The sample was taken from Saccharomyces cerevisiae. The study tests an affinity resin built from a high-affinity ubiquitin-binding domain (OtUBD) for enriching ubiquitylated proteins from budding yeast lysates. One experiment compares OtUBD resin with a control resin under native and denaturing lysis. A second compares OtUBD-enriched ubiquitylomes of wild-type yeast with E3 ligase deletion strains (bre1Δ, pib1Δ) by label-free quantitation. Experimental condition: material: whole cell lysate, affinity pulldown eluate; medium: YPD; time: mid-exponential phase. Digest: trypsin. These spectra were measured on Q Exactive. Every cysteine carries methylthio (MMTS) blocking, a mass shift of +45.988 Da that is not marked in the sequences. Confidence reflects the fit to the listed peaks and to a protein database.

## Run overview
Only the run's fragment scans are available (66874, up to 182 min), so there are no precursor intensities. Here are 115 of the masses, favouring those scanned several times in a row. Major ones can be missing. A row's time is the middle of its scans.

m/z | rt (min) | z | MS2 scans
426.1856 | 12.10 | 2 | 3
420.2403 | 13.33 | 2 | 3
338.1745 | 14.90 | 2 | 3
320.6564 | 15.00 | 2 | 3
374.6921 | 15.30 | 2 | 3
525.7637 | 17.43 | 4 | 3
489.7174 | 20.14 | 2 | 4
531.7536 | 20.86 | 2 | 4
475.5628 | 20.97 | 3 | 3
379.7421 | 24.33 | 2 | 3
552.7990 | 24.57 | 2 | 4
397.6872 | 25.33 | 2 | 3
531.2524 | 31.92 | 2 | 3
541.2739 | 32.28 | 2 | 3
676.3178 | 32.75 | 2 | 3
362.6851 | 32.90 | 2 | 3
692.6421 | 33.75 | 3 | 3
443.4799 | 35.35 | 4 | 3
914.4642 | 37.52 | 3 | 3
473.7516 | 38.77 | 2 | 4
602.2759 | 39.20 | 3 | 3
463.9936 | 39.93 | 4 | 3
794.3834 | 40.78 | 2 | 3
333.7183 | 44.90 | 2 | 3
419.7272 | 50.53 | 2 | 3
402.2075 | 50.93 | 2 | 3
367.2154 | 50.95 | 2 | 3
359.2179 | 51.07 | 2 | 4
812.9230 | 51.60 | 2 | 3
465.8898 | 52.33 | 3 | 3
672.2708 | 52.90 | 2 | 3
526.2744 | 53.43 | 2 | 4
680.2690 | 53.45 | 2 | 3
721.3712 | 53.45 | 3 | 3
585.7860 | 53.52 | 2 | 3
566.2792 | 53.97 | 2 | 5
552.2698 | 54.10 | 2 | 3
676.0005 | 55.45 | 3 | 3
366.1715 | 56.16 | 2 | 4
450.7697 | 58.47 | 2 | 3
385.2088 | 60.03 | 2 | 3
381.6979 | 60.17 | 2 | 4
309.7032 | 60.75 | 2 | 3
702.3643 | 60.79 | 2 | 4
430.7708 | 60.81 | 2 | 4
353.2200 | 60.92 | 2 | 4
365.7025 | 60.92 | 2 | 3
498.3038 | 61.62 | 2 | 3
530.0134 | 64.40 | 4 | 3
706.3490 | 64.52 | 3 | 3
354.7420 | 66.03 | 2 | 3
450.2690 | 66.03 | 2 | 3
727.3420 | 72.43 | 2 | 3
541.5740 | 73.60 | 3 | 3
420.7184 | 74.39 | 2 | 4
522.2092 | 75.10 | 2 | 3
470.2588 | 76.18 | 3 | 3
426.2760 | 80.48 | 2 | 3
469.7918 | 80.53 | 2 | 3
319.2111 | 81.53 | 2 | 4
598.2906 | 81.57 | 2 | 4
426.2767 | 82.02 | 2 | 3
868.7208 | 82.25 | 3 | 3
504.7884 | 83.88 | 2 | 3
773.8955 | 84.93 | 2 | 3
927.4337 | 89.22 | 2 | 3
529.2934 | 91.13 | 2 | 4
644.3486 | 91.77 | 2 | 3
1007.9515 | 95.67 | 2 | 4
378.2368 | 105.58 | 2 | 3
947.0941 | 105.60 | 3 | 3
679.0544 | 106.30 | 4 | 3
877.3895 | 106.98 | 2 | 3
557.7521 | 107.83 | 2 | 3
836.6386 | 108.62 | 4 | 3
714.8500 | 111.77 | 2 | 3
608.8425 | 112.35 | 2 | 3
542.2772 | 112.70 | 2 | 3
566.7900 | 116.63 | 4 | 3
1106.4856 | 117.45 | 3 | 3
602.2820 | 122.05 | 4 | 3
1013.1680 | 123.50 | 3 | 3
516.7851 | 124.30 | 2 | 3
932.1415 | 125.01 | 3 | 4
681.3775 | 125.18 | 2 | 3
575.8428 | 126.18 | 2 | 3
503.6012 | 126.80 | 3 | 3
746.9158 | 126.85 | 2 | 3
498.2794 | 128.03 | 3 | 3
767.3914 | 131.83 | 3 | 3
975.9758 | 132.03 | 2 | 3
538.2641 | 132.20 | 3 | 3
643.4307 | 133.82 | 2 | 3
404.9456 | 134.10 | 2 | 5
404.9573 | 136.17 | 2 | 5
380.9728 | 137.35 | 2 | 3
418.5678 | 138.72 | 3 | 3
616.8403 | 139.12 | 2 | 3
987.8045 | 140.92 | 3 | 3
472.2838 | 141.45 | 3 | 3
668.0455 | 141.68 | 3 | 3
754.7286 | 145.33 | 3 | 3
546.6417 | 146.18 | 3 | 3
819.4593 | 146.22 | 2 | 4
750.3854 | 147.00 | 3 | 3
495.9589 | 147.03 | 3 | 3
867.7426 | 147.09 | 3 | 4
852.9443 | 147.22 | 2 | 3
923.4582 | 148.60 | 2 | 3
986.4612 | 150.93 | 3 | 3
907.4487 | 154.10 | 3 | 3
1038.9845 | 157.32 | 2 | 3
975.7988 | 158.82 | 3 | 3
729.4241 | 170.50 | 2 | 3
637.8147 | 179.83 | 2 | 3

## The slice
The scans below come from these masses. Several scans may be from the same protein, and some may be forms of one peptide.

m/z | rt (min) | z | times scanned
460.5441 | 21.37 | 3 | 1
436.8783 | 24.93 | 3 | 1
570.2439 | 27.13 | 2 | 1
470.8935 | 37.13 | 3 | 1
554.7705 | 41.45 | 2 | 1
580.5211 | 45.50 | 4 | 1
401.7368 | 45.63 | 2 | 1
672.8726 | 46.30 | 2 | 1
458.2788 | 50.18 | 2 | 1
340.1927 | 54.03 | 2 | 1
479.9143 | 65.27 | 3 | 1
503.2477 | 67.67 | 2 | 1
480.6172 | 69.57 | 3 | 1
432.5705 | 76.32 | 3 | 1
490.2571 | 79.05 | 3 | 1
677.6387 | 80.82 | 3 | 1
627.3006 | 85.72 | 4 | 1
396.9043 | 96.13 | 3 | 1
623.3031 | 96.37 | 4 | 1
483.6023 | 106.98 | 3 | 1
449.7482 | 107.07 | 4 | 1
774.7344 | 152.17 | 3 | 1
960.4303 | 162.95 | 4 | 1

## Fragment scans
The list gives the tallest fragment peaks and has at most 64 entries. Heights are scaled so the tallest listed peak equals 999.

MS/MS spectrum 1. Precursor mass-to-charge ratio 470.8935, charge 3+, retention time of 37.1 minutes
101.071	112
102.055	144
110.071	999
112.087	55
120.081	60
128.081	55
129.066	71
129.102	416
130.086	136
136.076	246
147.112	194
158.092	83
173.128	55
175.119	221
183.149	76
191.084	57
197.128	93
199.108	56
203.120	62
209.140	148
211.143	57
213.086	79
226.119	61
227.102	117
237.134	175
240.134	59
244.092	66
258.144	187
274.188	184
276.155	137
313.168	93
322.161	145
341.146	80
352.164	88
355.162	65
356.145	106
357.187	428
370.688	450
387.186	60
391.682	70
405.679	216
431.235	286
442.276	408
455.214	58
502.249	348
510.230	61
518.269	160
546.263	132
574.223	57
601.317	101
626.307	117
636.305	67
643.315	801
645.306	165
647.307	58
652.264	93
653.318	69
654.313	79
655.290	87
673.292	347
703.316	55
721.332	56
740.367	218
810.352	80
Identified fragments:
mz,ion
147.11,y1+
276.16,y2+
502.25,y4+
601.32,y5+
237.13,b2+
510.23,b5+
673.29,b6+
810.35,b7+
405.68,b7++
455.21,b8++
129.10,y1-H2O+
130.09,y1-NH3+
258.14,y2-H2O+
387.19,y3-H2O+
209.14,a2+
356.15,int(PEE)
102.06,E immonium
110.07,H immonium
136.08,Y immonium
Possible identities:
1. HVESGYHVPEEK (99%)
From: GLC7-interacting protein 3 (GIP3, Q03016)

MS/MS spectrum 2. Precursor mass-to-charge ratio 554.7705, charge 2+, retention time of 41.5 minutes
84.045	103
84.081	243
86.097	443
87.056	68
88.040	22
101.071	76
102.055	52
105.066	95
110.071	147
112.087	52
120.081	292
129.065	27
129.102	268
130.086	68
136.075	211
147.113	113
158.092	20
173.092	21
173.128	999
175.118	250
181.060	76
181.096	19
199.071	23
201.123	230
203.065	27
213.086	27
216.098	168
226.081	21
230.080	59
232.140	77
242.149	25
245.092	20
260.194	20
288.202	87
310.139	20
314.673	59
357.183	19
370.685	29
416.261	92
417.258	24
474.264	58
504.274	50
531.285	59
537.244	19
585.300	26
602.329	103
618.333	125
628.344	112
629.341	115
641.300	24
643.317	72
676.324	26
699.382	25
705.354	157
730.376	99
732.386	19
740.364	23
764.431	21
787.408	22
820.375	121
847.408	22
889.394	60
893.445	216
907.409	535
Identified fragments:
mz,ion
175.12,y1+
232.14,y2+
474.26,y4+
602.33,y5+
730.38,y6+
893.45,y7+
216.10,b2+
158.09,y1-NH3+
585.30,y5-NH3+
357.18,y6-NH3++
199.07,b2-NH3+
84.05,E-H2O immonium
86.10,L/I immonium
101.07,Q immonium
102.06,E immonium
112.09,R-NH3 immonium
136.08,Y immonium
Possible identities:
1. SQYQQLEGR (90%)
From: Phosphatidylinositol 4,5-bisphosphate-binding protein SLM2 (SLM2, P53955)
Probably co-isolated: SLSDSNSELR/2 at m/z 554.27, with b2+ 201.12, y2+ 288.20, y4+ 504.27, y6+ 705.35, y7+ 820.38, y8+ 907.41

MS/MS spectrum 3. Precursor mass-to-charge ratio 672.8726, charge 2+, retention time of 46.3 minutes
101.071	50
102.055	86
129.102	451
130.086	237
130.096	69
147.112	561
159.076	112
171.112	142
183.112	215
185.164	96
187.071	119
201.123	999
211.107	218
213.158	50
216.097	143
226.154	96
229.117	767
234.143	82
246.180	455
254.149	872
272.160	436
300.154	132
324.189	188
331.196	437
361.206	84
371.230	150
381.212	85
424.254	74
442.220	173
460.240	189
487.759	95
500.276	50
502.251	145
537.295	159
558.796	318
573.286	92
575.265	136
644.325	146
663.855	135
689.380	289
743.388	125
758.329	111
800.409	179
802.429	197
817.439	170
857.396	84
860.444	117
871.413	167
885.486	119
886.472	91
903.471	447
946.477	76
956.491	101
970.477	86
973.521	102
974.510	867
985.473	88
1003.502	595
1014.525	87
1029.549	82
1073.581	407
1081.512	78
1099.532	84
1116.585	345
Identified fragments:
mz,ion
147.11,y1+
234.14,y2+
331.20,y3+
460.24,y4+
575.27,y5+
802.43,y7+
903.47,y8+
974.51,y9+
487.76,y9++
1073.58,y10+
537.30,y10++
159.08,b2+
272.16,b3+
371.23,b4+
129.10,y1-H2O+
130.09,y1-NH3+
956.49,y9-H2O+
254.15,b3-H2O+
424.25,b5-H2O+
171.11,int(VA)
185.16,int(IV-CO)
213.16,int(IV)
102.06,E immonium
Possible identities:
1. GTIVATKVDEPSK (99%)
From: Mannose-1-phosphate guanyltransferase (PSA1, P41940)

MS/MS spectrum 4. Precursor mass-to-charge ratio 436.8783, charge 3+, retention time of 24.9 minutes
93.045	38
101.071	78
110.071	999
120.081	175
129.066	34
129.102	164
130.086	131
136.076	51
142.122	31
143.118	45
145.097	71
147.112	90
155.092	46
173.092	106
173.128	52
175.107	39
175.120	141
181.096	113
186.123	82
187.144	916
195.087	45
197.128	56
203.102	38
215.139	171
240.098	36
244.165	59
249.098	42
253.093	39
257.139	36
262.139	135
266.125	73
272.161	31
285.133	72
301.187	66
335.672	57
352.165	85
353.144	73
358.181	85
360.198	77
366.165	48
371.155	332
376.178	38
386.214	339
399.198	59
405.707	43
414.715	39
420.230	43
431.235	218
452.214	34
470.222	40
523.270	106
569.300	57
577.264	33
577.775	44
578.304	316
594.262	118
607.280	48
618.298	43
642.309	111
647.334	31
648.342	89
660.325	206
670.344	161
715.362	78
Identified fragments:
mz,ion
175.12,y1+
360.20,y3+
431.24,y4+
578.30,y5+
715.36,y6+
358.18,y6++
266.13,b2+
594.26,b5+
366.17,b6++
577.78,y10-NH3++
249.10,b2-NH3+
101.07,Q immonium
110.07,H immonium
120.08,F immonium
Possible identities:
1. HQQEAHFAANR (99%)
From: GLC7-interacting protein 3 (GIP3, Q03016)

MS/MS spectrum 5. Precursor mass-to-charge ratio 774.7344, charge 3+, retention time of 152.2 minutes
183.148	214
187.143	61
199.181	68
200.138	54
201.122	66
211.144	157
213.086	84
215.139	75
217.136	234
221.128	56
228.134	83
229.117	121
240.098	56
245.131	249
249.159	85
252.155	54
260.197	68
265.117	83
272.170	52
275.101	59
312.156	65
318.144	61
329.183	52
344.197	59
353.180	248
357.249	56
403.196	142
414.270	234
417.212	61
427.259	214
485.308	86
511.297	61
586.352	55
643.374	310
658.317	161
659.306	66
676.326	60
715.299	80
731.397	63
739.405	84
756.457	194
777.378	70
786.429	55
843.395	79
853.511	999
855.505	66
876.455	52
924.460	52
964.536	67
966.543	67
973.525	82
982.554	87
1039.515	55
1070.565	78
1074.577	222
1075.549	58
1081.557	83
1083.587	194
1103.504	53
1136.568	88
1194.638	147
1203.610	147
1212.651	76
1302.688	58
Identified fragments:
mz,ion
260.20,y2+
357.25,y3+
414.27,y4+
485.31,y5+
586.35,y6+
643.37,y7+
756.46,y8+
853.51,y9+
427.26,y9++
982.55,y10+
1083.59,y11+
1212.65,y12+
676.33,b6+
777.38,b7+
924.46,b8+
964.54,y10-H2O+
1194.64,y12-H2O+
275.10,b2-H2O+
658.32,b6-H2O+
659.31,b6-NH3+
265.12,a2+
183.15,int(PL-CO)
187.14,int(IT-CO)
200.14,int(NI-CO)
201.12,int(VE-CO)
211.14,int(PL)
215.14,int(IT)
228.13,int(NI)
229.12,int(VE)
329.18,int(NIT)
Possible identities:
1. EYGVNITFSVETEPLGTAGPLK (99%)
From: Mannose-1-phosphate guanyltransferase (PSA1, P41940)

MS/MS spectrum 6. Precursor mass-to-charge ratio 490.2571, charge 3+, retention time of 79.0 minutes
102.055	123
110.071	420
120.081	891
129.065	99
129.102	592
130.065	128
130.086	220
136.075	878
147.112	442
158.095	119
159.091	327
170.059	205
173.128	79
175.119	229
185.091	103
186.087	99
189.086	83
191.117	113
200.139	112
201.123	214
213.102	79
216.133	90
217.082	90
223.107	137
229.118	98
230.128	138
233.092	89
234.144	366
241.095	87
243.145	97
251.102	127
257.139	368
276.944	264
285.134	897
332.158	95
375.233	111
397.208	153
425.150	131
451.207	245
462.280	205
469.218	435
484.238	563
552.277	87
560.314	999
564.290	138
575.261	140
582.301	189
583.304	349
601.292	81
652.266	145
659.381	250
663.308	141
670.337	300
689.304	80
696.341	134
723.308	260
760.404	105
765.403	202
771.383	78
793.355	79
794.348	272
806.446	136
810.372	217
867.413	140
Identified fragments:
mz,ion
175.12,y1+
375.23,y3+
560.31,y5+
659.38,y6+
806.45,y7+
243.15,b2+
663.31,b5+
332.16,b5++
810.37,b6+
793.36,b6-NH3+
102.06,E immonium
120.08,F immonium
136.08,Y immonium
Possible identities:
1. NKEYQFVANISR (99%)
From: Intermembrane lipid transfer protein VPS13 (VPS13, Q07878)

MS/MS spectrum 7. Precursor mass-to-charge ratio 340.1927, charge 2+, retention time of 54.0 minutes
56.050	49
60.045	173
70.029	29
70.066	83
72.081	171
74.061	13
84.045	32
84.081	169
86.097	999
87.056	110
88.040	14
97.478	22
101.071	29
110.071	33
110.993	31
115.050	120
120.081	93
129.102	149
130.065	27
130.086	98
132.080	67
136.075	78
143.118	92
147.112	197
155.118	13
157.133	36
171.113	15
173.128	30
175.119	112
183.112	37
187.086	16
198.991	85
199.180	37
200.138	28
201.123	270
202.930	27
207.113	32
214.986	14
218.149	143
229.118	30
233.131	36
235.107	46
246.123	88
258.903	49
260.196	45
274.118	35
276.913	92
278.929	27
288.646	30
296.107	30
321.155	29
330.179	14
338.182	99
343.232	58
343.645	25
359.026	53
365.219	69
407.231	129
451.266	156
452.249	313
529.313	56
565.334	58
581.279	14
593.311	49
Identified fragments:
mz,ion
147.11,y1+
218.15,y2+
365.22,y3+
452.25,y4+
565.33,y5+
115.05,b2+
129.10,y1-H2O+
130.09,y1-NH3+
201.12,y2-NH3+
87.06,a2+
200.14,a3+
143.12,int(GL-CO)
171.11,int(GL)
207.11,int(SF-CO)
235.11,int(SF)
60.05,S immonium
84.08,K-NH3 immonium
86.10,L/I immonium
120.08,F immonium
Possible identities:
1. GGLSFAK (99%)
From: Intermembrane lipid transfer protein VPS13 (VPS13, Q07878)

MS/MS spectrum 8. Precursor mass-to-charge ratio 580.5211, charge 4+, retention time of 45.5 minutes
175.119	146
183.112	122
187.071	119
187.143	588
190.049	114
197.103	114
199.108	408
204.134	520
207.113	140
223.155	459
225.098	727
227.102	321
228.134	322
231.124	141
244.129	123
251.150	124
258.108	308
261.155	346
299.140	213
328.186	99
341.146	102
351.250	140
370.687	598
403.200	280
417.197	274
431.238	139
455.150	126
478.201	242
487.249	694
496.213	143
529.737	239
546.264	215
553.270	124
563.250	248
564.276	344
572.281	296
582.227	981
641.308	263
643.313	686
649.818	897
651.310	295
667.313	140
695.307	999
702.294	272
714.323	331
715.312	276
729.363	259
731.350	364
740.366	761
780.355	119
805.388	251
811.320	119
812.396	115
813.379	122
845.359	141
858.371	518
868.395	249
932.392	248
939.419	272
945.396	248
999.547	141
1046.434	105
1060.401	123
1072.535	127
Identified fragments:
mz,ion
261.16,y2+
487.25,y4+
244.13,y4++
1072.54,y9+
649.82,y11++
731.35,y12++
225.10,b2+
582.23,b5+
695.31,b6+
858.37,b7+
641.31,y11-NH3++
197.10,a2+
667.31,a6+
341.15,int(PEN)
Possible identities:
1. SHENNLYYPENTNQKPENK (90%)
From: Intermembrane lipid transfer protein VPS13 (VPS13, Q07878)

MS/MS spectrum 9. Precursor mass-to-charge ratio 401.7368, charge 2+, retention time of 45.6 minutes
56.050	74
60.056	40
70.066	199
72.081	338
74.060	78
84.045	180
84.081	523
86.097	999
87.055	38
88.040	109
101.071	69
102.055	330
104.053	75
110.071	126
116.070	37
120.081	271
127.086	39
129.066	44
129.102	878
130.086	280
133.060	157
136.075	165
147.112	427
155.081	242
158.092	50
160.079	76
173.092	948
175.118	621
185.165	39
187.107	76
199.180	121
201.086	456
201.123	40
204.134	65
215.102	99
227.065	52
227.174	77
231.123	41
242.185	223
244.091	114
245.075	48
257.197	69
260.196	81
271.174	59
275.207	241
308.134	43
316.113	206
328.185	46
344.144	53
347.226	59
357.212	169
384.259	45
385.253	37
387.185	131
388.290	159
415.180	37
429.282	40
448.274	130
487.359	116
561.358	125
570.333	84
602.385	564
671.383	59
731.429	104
Identified fragments:
mz,ion
147.11,y1+
275.21,y2+
388.29,y3+
487.36,y4+
602.39,y5+
731.43,y6+
201.09,b2+
316.11,b3+
415.18,b4+
129.10,y1-H2O+
130.09,y1-NH3+
257.20,y2-H2O+
357.21,y6-H2O++
173.09,a2+
387.19,a4+
187.11,int(DV-CO)
215.10,int(DV)
227.07,int(ED-H2O)
242.19,int(LK)
245.08,int(ED)
328.19,int(DVL)
344.14,int(EDV)
72.08,V immonium
84.05,E-H2O immonium
84.08,K-NH3 immonium
86.10,L/I immonium
88.04,D immonium
102.06,E immonium
Possible identities:
1. AEDVLKK (99%)
From: Mannose-1-phosphate guanyltransferase (PSA1, P41940)

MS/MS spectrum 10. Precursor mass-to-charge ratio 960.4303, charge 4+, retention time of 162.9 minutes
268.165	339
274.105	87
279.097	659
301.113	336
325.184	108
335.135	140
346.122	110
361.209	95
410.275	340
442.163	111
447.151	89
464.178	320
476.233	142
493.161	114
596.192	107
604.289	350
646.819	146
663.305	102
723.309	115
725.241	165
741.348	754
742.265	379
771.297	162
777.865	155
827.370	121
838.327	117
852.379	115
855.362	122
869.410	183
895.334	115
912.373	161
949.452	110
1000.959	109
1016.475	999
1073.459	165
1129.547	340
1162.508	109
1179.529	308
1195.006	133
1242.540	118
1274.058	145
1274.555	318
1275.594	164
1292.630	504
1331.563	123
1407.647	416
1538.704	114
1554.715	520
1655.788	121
Identified fragments:
mz,ion
361.21,y3+
476.23,y4+
604.29,y5+
741.35,y6+
869.41,y7+
1016.48,y8+
1129.55,y9+
646.82,y10++
1407.65,y11+
1554.72,y12+
777.87,y12++
949.45,y15++
1073.46,y17++
1195.01,y19++
1274.06,y21++
279.10,b2+
442.16,b3+
742.27,b6+
855.36,b7+
912.37,b8+
1179.53,b11+
1292.63,b12+
852.38,y7-NH3+
596.19,b5-NH3+
725.24,b6-NH3+
838.33,b7-NH3+
895.33,b8-NH3+
1162.51,b11-NH3+
1275.59,b12-NH3+
268.17,int(IGP)
274.11,int(SAD)
301.11,int(GNE)
325.18,int(GPLG)
335.14,int(YGN)
346.12,int(TDE)
464.18,int(YGNE)
493.16,int(M(+15.99)TDE)
1274.56,y21++ isotope
Possible identities:
1. DYYGNEIGPLGISADQM(+15.99)TDEVFDYIFQHQDDVK (99%)
From: Leucine--tRNA ligase, cytoplasmic (CDC60, P26637)

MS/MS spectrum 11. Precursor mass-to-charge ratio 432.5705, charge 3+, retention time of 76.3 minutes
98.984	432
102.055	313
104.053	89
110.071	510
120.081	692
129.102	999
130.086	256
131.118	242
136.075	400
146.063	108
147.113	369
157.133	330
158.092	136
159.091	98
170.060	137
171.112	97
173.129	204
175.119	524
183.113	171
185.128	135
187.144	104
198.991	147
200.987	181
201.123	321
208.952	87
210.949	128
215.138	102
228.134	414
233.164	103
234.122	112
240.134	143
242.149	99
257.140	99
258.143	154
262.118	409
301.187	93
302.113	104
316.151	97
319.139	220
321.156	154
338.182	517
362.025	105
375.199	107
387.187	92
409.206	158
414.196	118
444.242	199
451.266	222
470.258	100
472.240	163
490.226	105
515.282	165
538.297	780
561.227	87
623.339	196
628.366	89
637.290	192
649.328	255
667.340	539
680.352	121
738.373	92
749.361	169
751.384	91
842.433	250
Identified fragments:
mz,ion
175.12,y1+
338.18,y2+
451.27,y3+
538.30,y4+
667.34,y5+
738.37,y6+
444.24,b4+
628.37,b6+
158.09,y1-NH3+
321.16,y2-NH3+
649.33,y5-H2O+
470.26,b9-H2O++
316.15,int(SDL)
387.19,int(SDLA)
102.06,E immonium
136.08,Y immonium
Possible identities:
1. IKSDLAESLYR with an M+1 precursor (98%)
From: GLC7-interacting protein 3 (GIP3, Q03016)

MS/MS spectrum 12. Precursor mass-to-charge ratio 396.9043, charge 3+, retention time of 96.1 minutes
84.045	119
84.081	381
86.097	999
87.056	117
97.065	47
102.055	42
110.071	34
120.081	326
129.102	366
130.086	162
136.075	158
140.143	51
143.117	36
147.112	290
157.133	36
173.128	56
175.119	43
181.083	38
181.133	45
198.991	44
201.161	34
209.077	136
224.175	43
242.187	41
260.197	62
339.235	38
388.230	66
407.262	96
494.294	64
Identified fragments:
mz,ion
147.11,y1+
260.20,y2+
407.26,y3+
494.29,y4+
242.19,b2+
339.24,b3+
129.10,y1-H2O+
130.09,y1-NH3+
224.18,b2-H2O+
84.05,E-H2O immonium
84.08,K-NH3 immonium
86.10,L/I immonium
87.06,N immonium
102.06,E immonium
120.08,F immonium
Possible identities:
1. KLPLNESFLK (99%)
From: Pre-mRNA-splicing factor SLT11 (ECM2, P38241)

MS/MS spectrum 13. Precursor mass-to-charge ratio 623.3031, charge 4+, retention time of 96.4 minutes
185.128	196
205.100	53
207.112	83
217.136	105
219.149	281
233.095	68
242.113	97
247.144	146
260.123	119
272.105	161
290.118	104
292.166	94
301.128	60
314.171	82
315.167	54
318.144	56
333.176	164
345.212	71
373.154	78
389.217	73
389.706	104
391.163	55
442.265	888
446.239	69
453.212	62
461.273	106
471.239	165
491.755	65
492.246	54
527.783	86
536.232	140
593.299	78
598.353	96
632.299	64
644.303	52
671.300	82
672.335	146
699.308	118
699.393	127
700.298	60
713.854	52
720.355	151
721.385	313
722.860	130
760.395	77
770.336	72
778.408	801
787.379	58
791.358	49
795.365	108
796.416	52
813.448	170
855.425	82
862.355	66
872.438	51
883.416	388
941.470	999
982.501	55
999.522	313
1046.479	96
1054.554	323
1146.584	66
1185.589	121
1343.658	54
Identified fragments:
mz,ion
333.18,y3+
461.27,y4+
721.39,y6+
778.41,y7+
389.71,y7++
941.47,y8+
471.24,y8++
1054.55,y9+
527.78,y9++
1185.59,y10+
593.30,y10++
1343.66,y12+
672.34,y12++
722.86,y13++
185.13,b2+
720.36,b6+
883.42,b7+
1046.48,b8+
315.17,y3-H2O+
760.40,y7-H2O+
713.85,y13-H2O++
644.30,b11-H2O++
855.43,a7+
205.10,int(TM-CO)
233.10,int(TM)
242.11,int(TGT-H2O)
260.12,int(TGT)
272.11,int(GTM-H2O)
290.12,int(GTM)
292.17,int(YK)
318.14,int(YGP)
389.22,int(PYK)
391.16,int(TGTM)
446.24,int(GPYK)
492.25,int(AYKE)
536.23,int(YKED)
Possible identities:
1. IAYKEDYYTGTMIYGPYKGEK (99%)
From: Leucine--tRNA ligase, cytoplasmic (CDC60, P26637)
Probably co-isolated: VFWNTGVPPTK/2 at m/z 623.33, with b2+ 247.14, y3+ 345.21, y4+ 442.27, y6+ 598.35, y8+ 813.45, y9+ 999.52, y10+ 1146.58

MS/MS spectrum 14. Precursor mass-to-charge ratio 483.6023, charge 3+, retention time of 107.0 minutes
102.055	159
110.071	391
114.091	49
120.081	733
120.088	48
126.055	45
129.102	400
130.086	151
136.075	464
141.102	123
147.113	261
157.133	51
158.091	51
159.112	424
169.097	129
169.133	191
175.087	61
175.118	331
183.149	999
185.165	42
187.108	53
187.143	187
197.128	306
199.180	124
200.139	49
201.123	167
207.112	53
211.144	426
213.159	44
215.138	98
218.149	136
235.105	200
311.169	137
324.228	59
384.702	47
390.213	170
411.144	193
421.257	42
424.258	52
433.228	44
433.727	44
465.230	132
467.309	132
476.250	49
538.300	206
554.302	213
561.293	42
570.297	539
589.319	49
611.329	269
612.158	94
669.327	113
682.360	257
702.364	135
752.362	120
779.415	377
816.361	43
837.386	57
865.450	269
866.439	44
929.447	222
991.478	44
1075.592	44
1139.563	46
Identified fragments:
mz,ion
175.12,y1+
554.30,y4+
669.33,y5+
816.36,y6+
929.45,y7+
465.23,y7++
570.30,y9++
197.13,b2+
158.09,y1-NH3+
752.36,y6-CH4SO+
865.45,y7-CH4SO+
433.23,y7-CH4SO++
561.29,y9-H2O++
169.13,a2+
324.23,int(LPI)
102.06,E immonium
110.07,H immonium
433.73,y7-CH4SO++ isotope
Possible identities:
1. VPLPILM(+15.99)DHIER (99%)
From: Intermembrane lipid transfer protein VPS13 (VPS13, Q07878)

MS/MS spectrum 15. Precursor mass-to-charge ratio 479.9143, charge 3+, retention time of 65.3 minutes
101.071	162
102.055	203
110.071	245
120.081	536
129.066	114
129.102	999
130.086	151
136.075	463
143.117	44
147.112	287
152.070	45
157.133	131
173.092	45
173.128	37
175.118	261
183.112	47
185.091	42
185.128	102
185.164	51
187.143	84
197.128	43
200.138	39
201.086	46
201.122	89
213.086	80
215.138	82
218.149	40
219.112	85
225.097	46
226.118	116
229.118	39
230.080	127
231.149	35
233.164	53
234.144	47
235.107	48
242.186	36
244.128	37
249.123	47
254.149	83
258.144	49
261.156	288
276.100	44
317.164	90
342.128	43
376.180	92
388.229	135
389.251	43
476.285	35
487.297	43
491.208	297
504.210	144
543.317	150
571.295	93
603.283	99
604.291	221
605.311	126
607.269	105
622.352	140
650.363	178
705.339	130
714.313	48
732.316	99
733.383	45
Identified fragments:
mz,ion
147.11,y1+
261.16,y2+
376.18,y3+
491.21,y4+
604.29,y5+
705.34,y6+
242.19,b2+
389.25,b3+
476.29,b4+
733.38,b6+
129.10,y1-H2O+
130.09,y1-NH3+
244.13,y2-NH3+
101.07,Q immonium
102.06,E immonium
120.08,F immonium
Possible identities:
1. KLFSEQTLDDNK (99%)
From: Leucine--tRNA ligase, cytoplasmic (CDC60, P26637)

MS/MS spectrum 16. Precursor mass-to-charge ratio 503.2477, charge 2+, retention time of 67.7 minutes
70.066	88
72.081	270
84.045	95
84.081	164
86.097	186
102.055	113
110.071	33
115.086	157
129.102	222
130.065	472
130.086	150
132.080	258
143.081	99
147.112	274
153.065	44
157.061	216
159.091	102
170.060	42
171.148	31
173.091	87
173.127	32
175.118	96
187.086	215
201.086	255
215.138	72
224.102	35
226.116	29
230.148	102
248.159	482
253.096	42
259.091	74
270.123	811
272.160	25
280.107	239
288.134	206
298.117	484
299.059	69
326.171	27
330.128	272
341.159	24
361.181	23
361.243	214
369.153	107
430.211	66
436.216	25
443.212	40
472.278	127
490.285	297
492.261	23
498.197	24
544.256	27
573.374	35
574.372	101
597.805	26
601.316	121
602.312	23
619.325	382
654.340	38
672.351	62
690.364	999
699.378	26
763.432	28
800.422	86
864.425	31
Identified fragments:
mz,ion
147.11,y1+
248.16,y2+
361.24,y3+
490.29,y4+
619.33,y5+
690.36,y6+
129.10,y1-H2O+
130.09,y1-NH3+
230.15,y2-H2O+
472.28,y4-H2O+
601.32,y5-H2O+
672.35,y6-H2O+
430.21,y7-NH3++
298.12,b2-H2O+
369.15,b3-H2O+
498.20,b4-H2O+
102.06,a1+
288.13,a2+
173.09,int(AE-CO)
201.09,int(AE)
215.14,int(IT)
259.09,int(EE)
330.13,int(AEE)
443.21,int(AEEI)
84.05,E-H2O immonium
84.08,K-NH3 immonium
86.10,L/I immonium
159.09,W immonium
Possible identities:
1. EWAEEITK (99%)
From: Leucine--tRNA ligase, cytoplasmic (CDC60, P26637)

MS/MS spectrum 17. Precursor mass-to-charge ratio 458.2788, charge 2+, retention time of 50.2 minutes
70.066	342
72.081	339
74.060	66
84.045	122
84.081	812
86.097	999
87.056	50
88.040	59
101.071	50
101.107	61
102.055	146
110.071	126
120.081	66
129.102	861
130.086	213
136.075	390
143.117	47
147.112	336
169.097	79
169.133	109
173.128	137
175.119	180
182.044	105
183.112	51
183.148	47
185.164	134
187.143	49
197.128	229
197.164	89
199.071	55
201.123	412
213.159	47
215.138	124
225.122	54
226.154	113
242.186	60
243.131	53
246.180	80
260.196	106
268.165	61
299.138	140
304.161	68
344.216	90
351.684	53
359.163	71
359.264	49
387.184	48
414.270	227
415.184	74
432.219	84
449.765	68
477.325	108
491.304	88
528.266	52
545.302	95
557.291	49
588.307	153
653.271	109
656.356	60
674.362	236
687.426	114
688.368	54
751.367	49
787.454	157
Identified fragments:
mz,ion
147.11,y1+
260.20,y2+
359.26,y3+
787.45,y7+
242.19,b2+
557.29,b5+
656.36,b6+
129.10,y1-H2O+
130.09,y1-NH3+
101.11,a1+
449.77,prec-NH3++
415.18,int(AEDV)
72.08,V immonium
84.05,E-H2O immonium
84.08,K-NH3 immonium
86.10,L/I immonium
88.04,D immonium
102.06,E immonium
Possible identities:
1. KLAEDVLK (70%)
From: Mannose-1-phosphate guanyltransferase (PSA1, P41940), if the peptide is right

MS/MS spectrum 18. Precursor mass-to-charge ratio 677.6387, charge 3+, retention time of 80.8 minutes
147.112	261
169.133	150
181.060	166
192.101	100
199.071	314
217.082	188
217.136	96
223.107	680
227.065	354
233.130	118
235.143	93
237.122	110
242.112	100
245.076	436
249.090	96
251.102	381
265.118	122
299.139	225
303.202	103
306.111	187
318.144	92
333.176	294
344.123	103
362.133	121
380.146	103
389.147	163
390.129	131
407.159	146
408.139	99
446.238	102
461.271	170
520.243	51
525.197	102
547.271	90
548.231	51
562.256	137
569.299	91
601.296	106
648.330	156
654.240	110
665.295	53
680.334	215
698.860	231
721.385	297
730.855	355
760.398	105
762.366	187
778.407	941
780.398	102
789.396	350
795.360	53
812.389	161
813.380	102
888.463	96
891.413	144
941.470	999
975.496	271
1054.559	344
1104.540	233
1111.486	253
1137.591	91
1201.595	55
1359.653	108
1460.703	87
Compared with scan 13, the neutral mass is about 459.29 Da lighter. The peaks in common include that scan's y3+, y4+, y6+, y7+, y8+ and y9+.
Identified fragments:
mz,ion
147.11,y1+
333.18,y3+
461.27,y4+
721.39,y6+
778.41,y7+
941.47,y8+
1054.56,y9+
1201.60,y10+
601.30,y10++
1359.65,y12+
680.33,y12++
1460.70,y13+
730.86,y13++
812.39,y14++
245.08,b2+
408.14,b3+
760.40,y7-H2O+
1137.59,y10-CH4SO+
569.30,y10-CH4SO++
648.33,y12-CH4SO++
698.86,y13-CH4SO++
227.07,b2-H2O+
390.13,b3-H2O+
654.24,b5-H2O+
217.08,a2+
380.15,a3+
237.12,int(YT-CO)
249.09,int(TM(+15.99))
265.12,int(YT)
306.11,int(GTM(+15.99))
318.14,int(YGP)
407.16,int(TGTM(+15.99))
446.24,int(GPYK)
Possible identities:
1. EDYYTGTM(+15.99)IYGPYKGEK (99%)
From: Leucine--tRNA ligase, cytoplasmic (CDC60, P26637)

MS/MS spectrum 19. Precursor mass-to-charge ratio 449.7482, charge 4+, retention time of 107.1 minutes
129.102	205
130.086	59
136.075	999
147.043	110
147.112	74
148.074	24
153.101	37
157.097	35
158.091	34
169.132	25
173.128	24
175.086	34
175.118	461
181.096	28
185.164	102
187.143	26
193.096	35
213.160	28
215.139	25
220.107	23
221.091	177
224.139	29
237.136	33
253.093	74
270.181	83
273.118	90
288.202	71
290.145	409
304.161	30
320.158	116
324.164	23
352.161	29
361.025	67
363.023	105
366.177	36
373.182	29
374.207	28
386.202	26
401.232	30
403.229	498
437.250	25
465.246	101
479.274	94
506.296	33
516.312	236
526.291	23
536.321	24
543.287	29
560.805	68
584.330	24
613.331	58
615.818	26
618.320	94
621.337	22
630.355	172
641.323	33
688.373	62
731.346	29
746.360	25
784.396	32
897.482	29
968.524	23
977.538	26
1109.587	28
Identified fragments:
mz,ion
175.12,y1+
290.15,y2+
403.23,y3+
516.31,y4+
630.36,y5+
221.09,b2+
320.16,b3+
784.40,b7+
897.48,b8+
968.52,b9+
158.09,y1-NH3+
273.12,y2-NH3+
386.20,y3-NH3+
613.33,y5-NH3+
1109.59,y10-H2O+
688.37,b13-H2O++
193.10,a2+
129.10,int(GV-CO)
157.10,int(GV)
185.16,int(VI-CO)
213.16,int(VI)
237.14,int(VH)
253.09,int(HD)
270.18,int(GVI)
352.16,int(VHD)
366.18,int(HDI)
465.25,int(IVHD)
136.08,Y immonium
Possible identities:
1. YGVIVHDIATPNLIDR (99%)
From: Mannose-1-phosphate guanyltransferase (PSA1, P41940)

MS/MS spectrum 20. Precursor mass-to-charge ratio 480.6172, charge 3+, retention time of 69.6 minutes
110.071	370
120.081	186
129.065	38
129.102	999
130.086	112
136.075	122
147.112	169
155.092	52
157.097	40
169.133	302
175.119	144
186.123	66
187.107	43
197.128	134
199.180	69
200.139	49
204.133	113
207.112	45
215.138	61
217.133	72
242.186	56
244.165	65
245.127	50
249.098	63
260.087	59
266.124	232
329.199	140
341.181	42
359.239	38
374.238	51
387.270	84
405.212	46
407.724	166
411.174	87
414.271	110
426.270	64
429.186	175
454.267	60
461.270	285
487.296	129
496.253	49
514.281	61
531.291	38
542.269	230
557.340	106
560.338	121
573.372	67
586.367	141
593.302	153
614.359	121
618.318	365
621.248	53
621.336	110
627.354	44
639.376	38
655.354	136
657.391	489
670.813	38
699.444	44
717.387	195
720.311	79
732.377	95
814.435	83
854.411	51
Identified fragments:
mz,ion
147.11,y1+
204.13,y2+
374.24,y4+
461.27,y5+
560.34,y6+
657.39,y7+
329.20,y7++
266.12,b2+
429.19,b3+
542.27,b4+
655.35,b5+
129.10,y1-H2O+
130.09,y1-NH3+
186.12,y2-H2O+
187.11,y2-NH3+
639.38,y7-H2O+
249.10,b2-NH3+
411.17,b3-H2O+
341.18,int(PVSG)
405.21,int(QYI)
454.27,int(PVSGL)
110.07,H immonium
136.08,Y immonium
Possible identities:
1. HQYILKPVSGLGK (99%)
From: Intermembrane lipid transfer protein VPS13 (VPS13, Q07878)
Probably co-isolated: FPVSELNR/2 at m/z 481.26, with y1+ 175.12, b2+ 245.13, y4+ 531.29, y5+ 618.32, y6+ 717.39, y7+ 814.44

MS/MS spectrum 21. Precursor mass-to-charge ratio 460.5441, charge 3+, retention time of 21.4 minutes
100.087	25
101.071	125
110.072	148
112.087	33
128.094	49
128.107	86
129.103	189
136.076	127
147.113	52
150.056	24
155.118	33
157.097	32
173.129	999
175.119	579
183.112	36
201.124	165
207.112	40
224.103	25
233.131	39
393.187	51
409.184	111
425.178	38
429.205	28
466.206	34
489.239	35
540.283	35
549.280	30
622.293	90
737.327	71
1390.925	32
Identified fragments: none made
Possible identities: none found

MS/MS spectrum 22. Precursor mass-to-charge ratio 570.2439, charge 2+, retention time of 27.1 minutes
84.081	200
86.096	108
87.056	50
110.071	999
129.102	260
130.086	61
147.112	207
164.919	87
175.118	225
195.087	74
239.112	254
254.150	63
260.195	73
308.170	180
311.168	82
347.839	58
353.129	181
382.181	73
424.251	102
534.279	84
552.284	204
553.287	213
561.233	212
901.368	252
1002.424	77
Identified fragments:
mz,ion
147.11,y1+
353.13,y3+
901.37,y9+
1002.42,y10+
239.11,b2+
129.10,y1-H2O+
130.09,y1-NH3+
561.23,prec-H2O++
84.08,K-NH3 immonium
110.07,H immonium
Possible identities:
1. HTSSSTSVGCK (90%)
From: GLC7-interacting protein 3 (GIP3, Q03016)

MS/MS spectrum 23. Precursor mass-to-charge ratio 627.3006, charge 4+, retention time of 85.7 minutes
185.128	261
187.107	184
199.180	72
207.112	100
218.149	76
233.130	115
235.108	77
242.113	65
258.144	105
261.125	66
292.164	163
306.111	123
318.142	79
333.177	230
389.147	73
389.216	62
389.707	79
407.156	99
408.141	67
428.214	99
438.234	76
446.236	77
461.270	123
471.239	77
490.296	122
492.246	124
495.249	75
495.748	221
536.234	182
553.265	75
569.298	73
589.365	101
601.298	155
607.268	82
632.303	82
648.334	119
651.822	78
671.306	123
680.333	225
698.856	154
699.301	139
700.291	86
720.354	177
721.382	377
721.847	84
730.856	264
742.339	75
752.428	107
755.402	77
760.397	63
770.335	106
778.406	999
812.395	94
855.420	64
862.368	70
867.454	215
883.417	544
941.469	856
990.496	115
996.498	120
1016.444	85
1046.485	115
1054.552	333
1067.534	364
Compared with scan 13, this peptide measures about 15.99 Da heavier. Shared peaks include scan 13's y3+, y4+, y6+, y7+, y7++, y8+, y8++ and y9+. Shifted by that mass, divided by the ion's charge: that scan's y10++ to 601.30, y12++ to 680.33, y13++ to 730.86.
Identified fragments:
mz,ion
333.18,y3+
461.27,y4+
721.38,y6+
778.41,y7+
389.71,y7++
941.47,y8+
471.24,y8++
1054.55,y9+
601.30,y10++
651.82,y11++
680.33,y12++
730.86,y13++
812.40,y14++
185.13,b2+
720.35,b6+
883.42,b7+
1046.49,b8+
258.14,y2-H2O+
760.40,y7-H2O+
569.30,y10-CH4SO++
648.33,y12-CH4SO++
698.86,y13-CH4SO++
721.85,y13-H2O++
855.42,a7+
207.11,int(AY-CO)
233.13,int(M(+15.99)I-CO)
235.11,int(AY)
261.13,int(M(+15.99)I)
292.16,int(YK)
306.11,int(GTM(+15.99))
318.14,int(YGP)
389.22,int(PYK)
407.16,int(TGTM(+15.99))
408.14,int(EDY)
446.24,int(GPYK)
492.25,int(AYKE)
536.23,int(YKED)
Possible identities:
1. IAYKEDYYTGTM(+15.99)IYGPYKGEK (99%)
From: Leucine--tRNA ligase, cytoplasmic (CDC60, P26637)

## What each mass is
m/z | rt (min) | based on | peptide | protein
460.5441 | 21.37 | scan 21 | unassigned | -
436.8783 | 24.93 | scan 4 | HQQEAHFAANR | GIP3
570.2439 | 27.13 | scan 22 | HTSSSTSVGCK | GIP3
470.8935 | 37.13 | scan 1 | HVESGYHVPEEK | GIP3
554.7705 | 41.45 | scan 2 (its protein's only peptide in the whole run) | SQYQQLEGR | SLM2 (rests on one peptide)
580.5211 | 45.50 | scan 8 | SHENNLYYPENTNQKPENK | VPS13
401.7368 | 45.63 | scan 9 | AEDVLKK | PSA1
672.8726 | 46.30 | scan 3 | GTIVATKVDEPSK | PSA1
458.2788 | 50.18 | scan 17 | KLAEDVLK (uncertain) | PSA1, if the peptide is right
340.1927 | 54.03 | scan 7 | GGLSFAK | VPS13
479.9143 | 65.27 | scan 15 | KLFSEQTLDDNK | CDC60
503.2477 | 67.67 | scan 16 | EWAEEITK | CDC60
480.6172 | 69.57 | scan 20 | HQYILKPVSGLGK | VPS13
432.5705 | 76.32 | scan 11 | IKSDLAESLYR with an M+1 precursor | GIP3
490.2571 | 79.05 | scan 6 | NKEYQFVANISR | VPS13
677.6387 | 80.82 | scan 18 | EDYYTGTM(+15.99)IYGPYKGEK | CDC60
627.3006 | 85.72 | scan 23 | IAYKEDYYTGTM(+15.99)IYGPYKGEK | CDC60
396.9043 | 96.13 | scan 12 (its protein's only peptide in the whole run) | KLPLNESFLK | ECM2 (rests on one peptide)
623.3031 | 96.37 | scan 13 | IAYKEDYYTGTMIYGPYKGEK | CDC60
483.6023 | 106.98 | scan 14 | VPLPILM(+15.99)DHIER | VPS13
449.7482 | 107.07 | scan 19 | YGVIVHDIATPNLIDR | PSA1
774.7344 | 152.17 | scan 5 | EYGVNITFSVETEPLGTAGPLK | PSA1
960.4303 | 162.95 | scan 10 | DYYGNEIGPLGISADQM(+15.99)TDEVFDYIFQHQDDVK | CDC60

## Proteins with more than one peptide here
- Scans 1, 4, 11 and 22: 4 peptides of GLC7-interacting protein 3 (GIP3, Q03016). These scans cover residues 370-380, 594-604, 1039-1050 and 1085-1095 of its 1276 residues.
- Scans 3, 5, 9 and 19: 4 peptides of Mannose-1-phosphate guanyltransferase (PSA1, P41940). These scans cover residues 70-91, 93-99 and 131-159 of its 361 residues. Scan 17 may belong here too.
- Scans 6, 7, 8, 14 and 20: 5 peptides of Intermembrane lipid transfer protein VPS13 (VPS13, Q07878). These scans cover residues 262-274, 1478-1489, 1530-1548, 2810-2821 and 2882-2888 of its 3144 residues.
- Scans 10, 13, 15, 16, 18 and 23: 5 peptides of Leucine--tRNA ligase, cytoplasmic (CDC60, P26637). These scans cover residues 482-502, 629-661, 785-792 and 969-980 of its 1090 residues.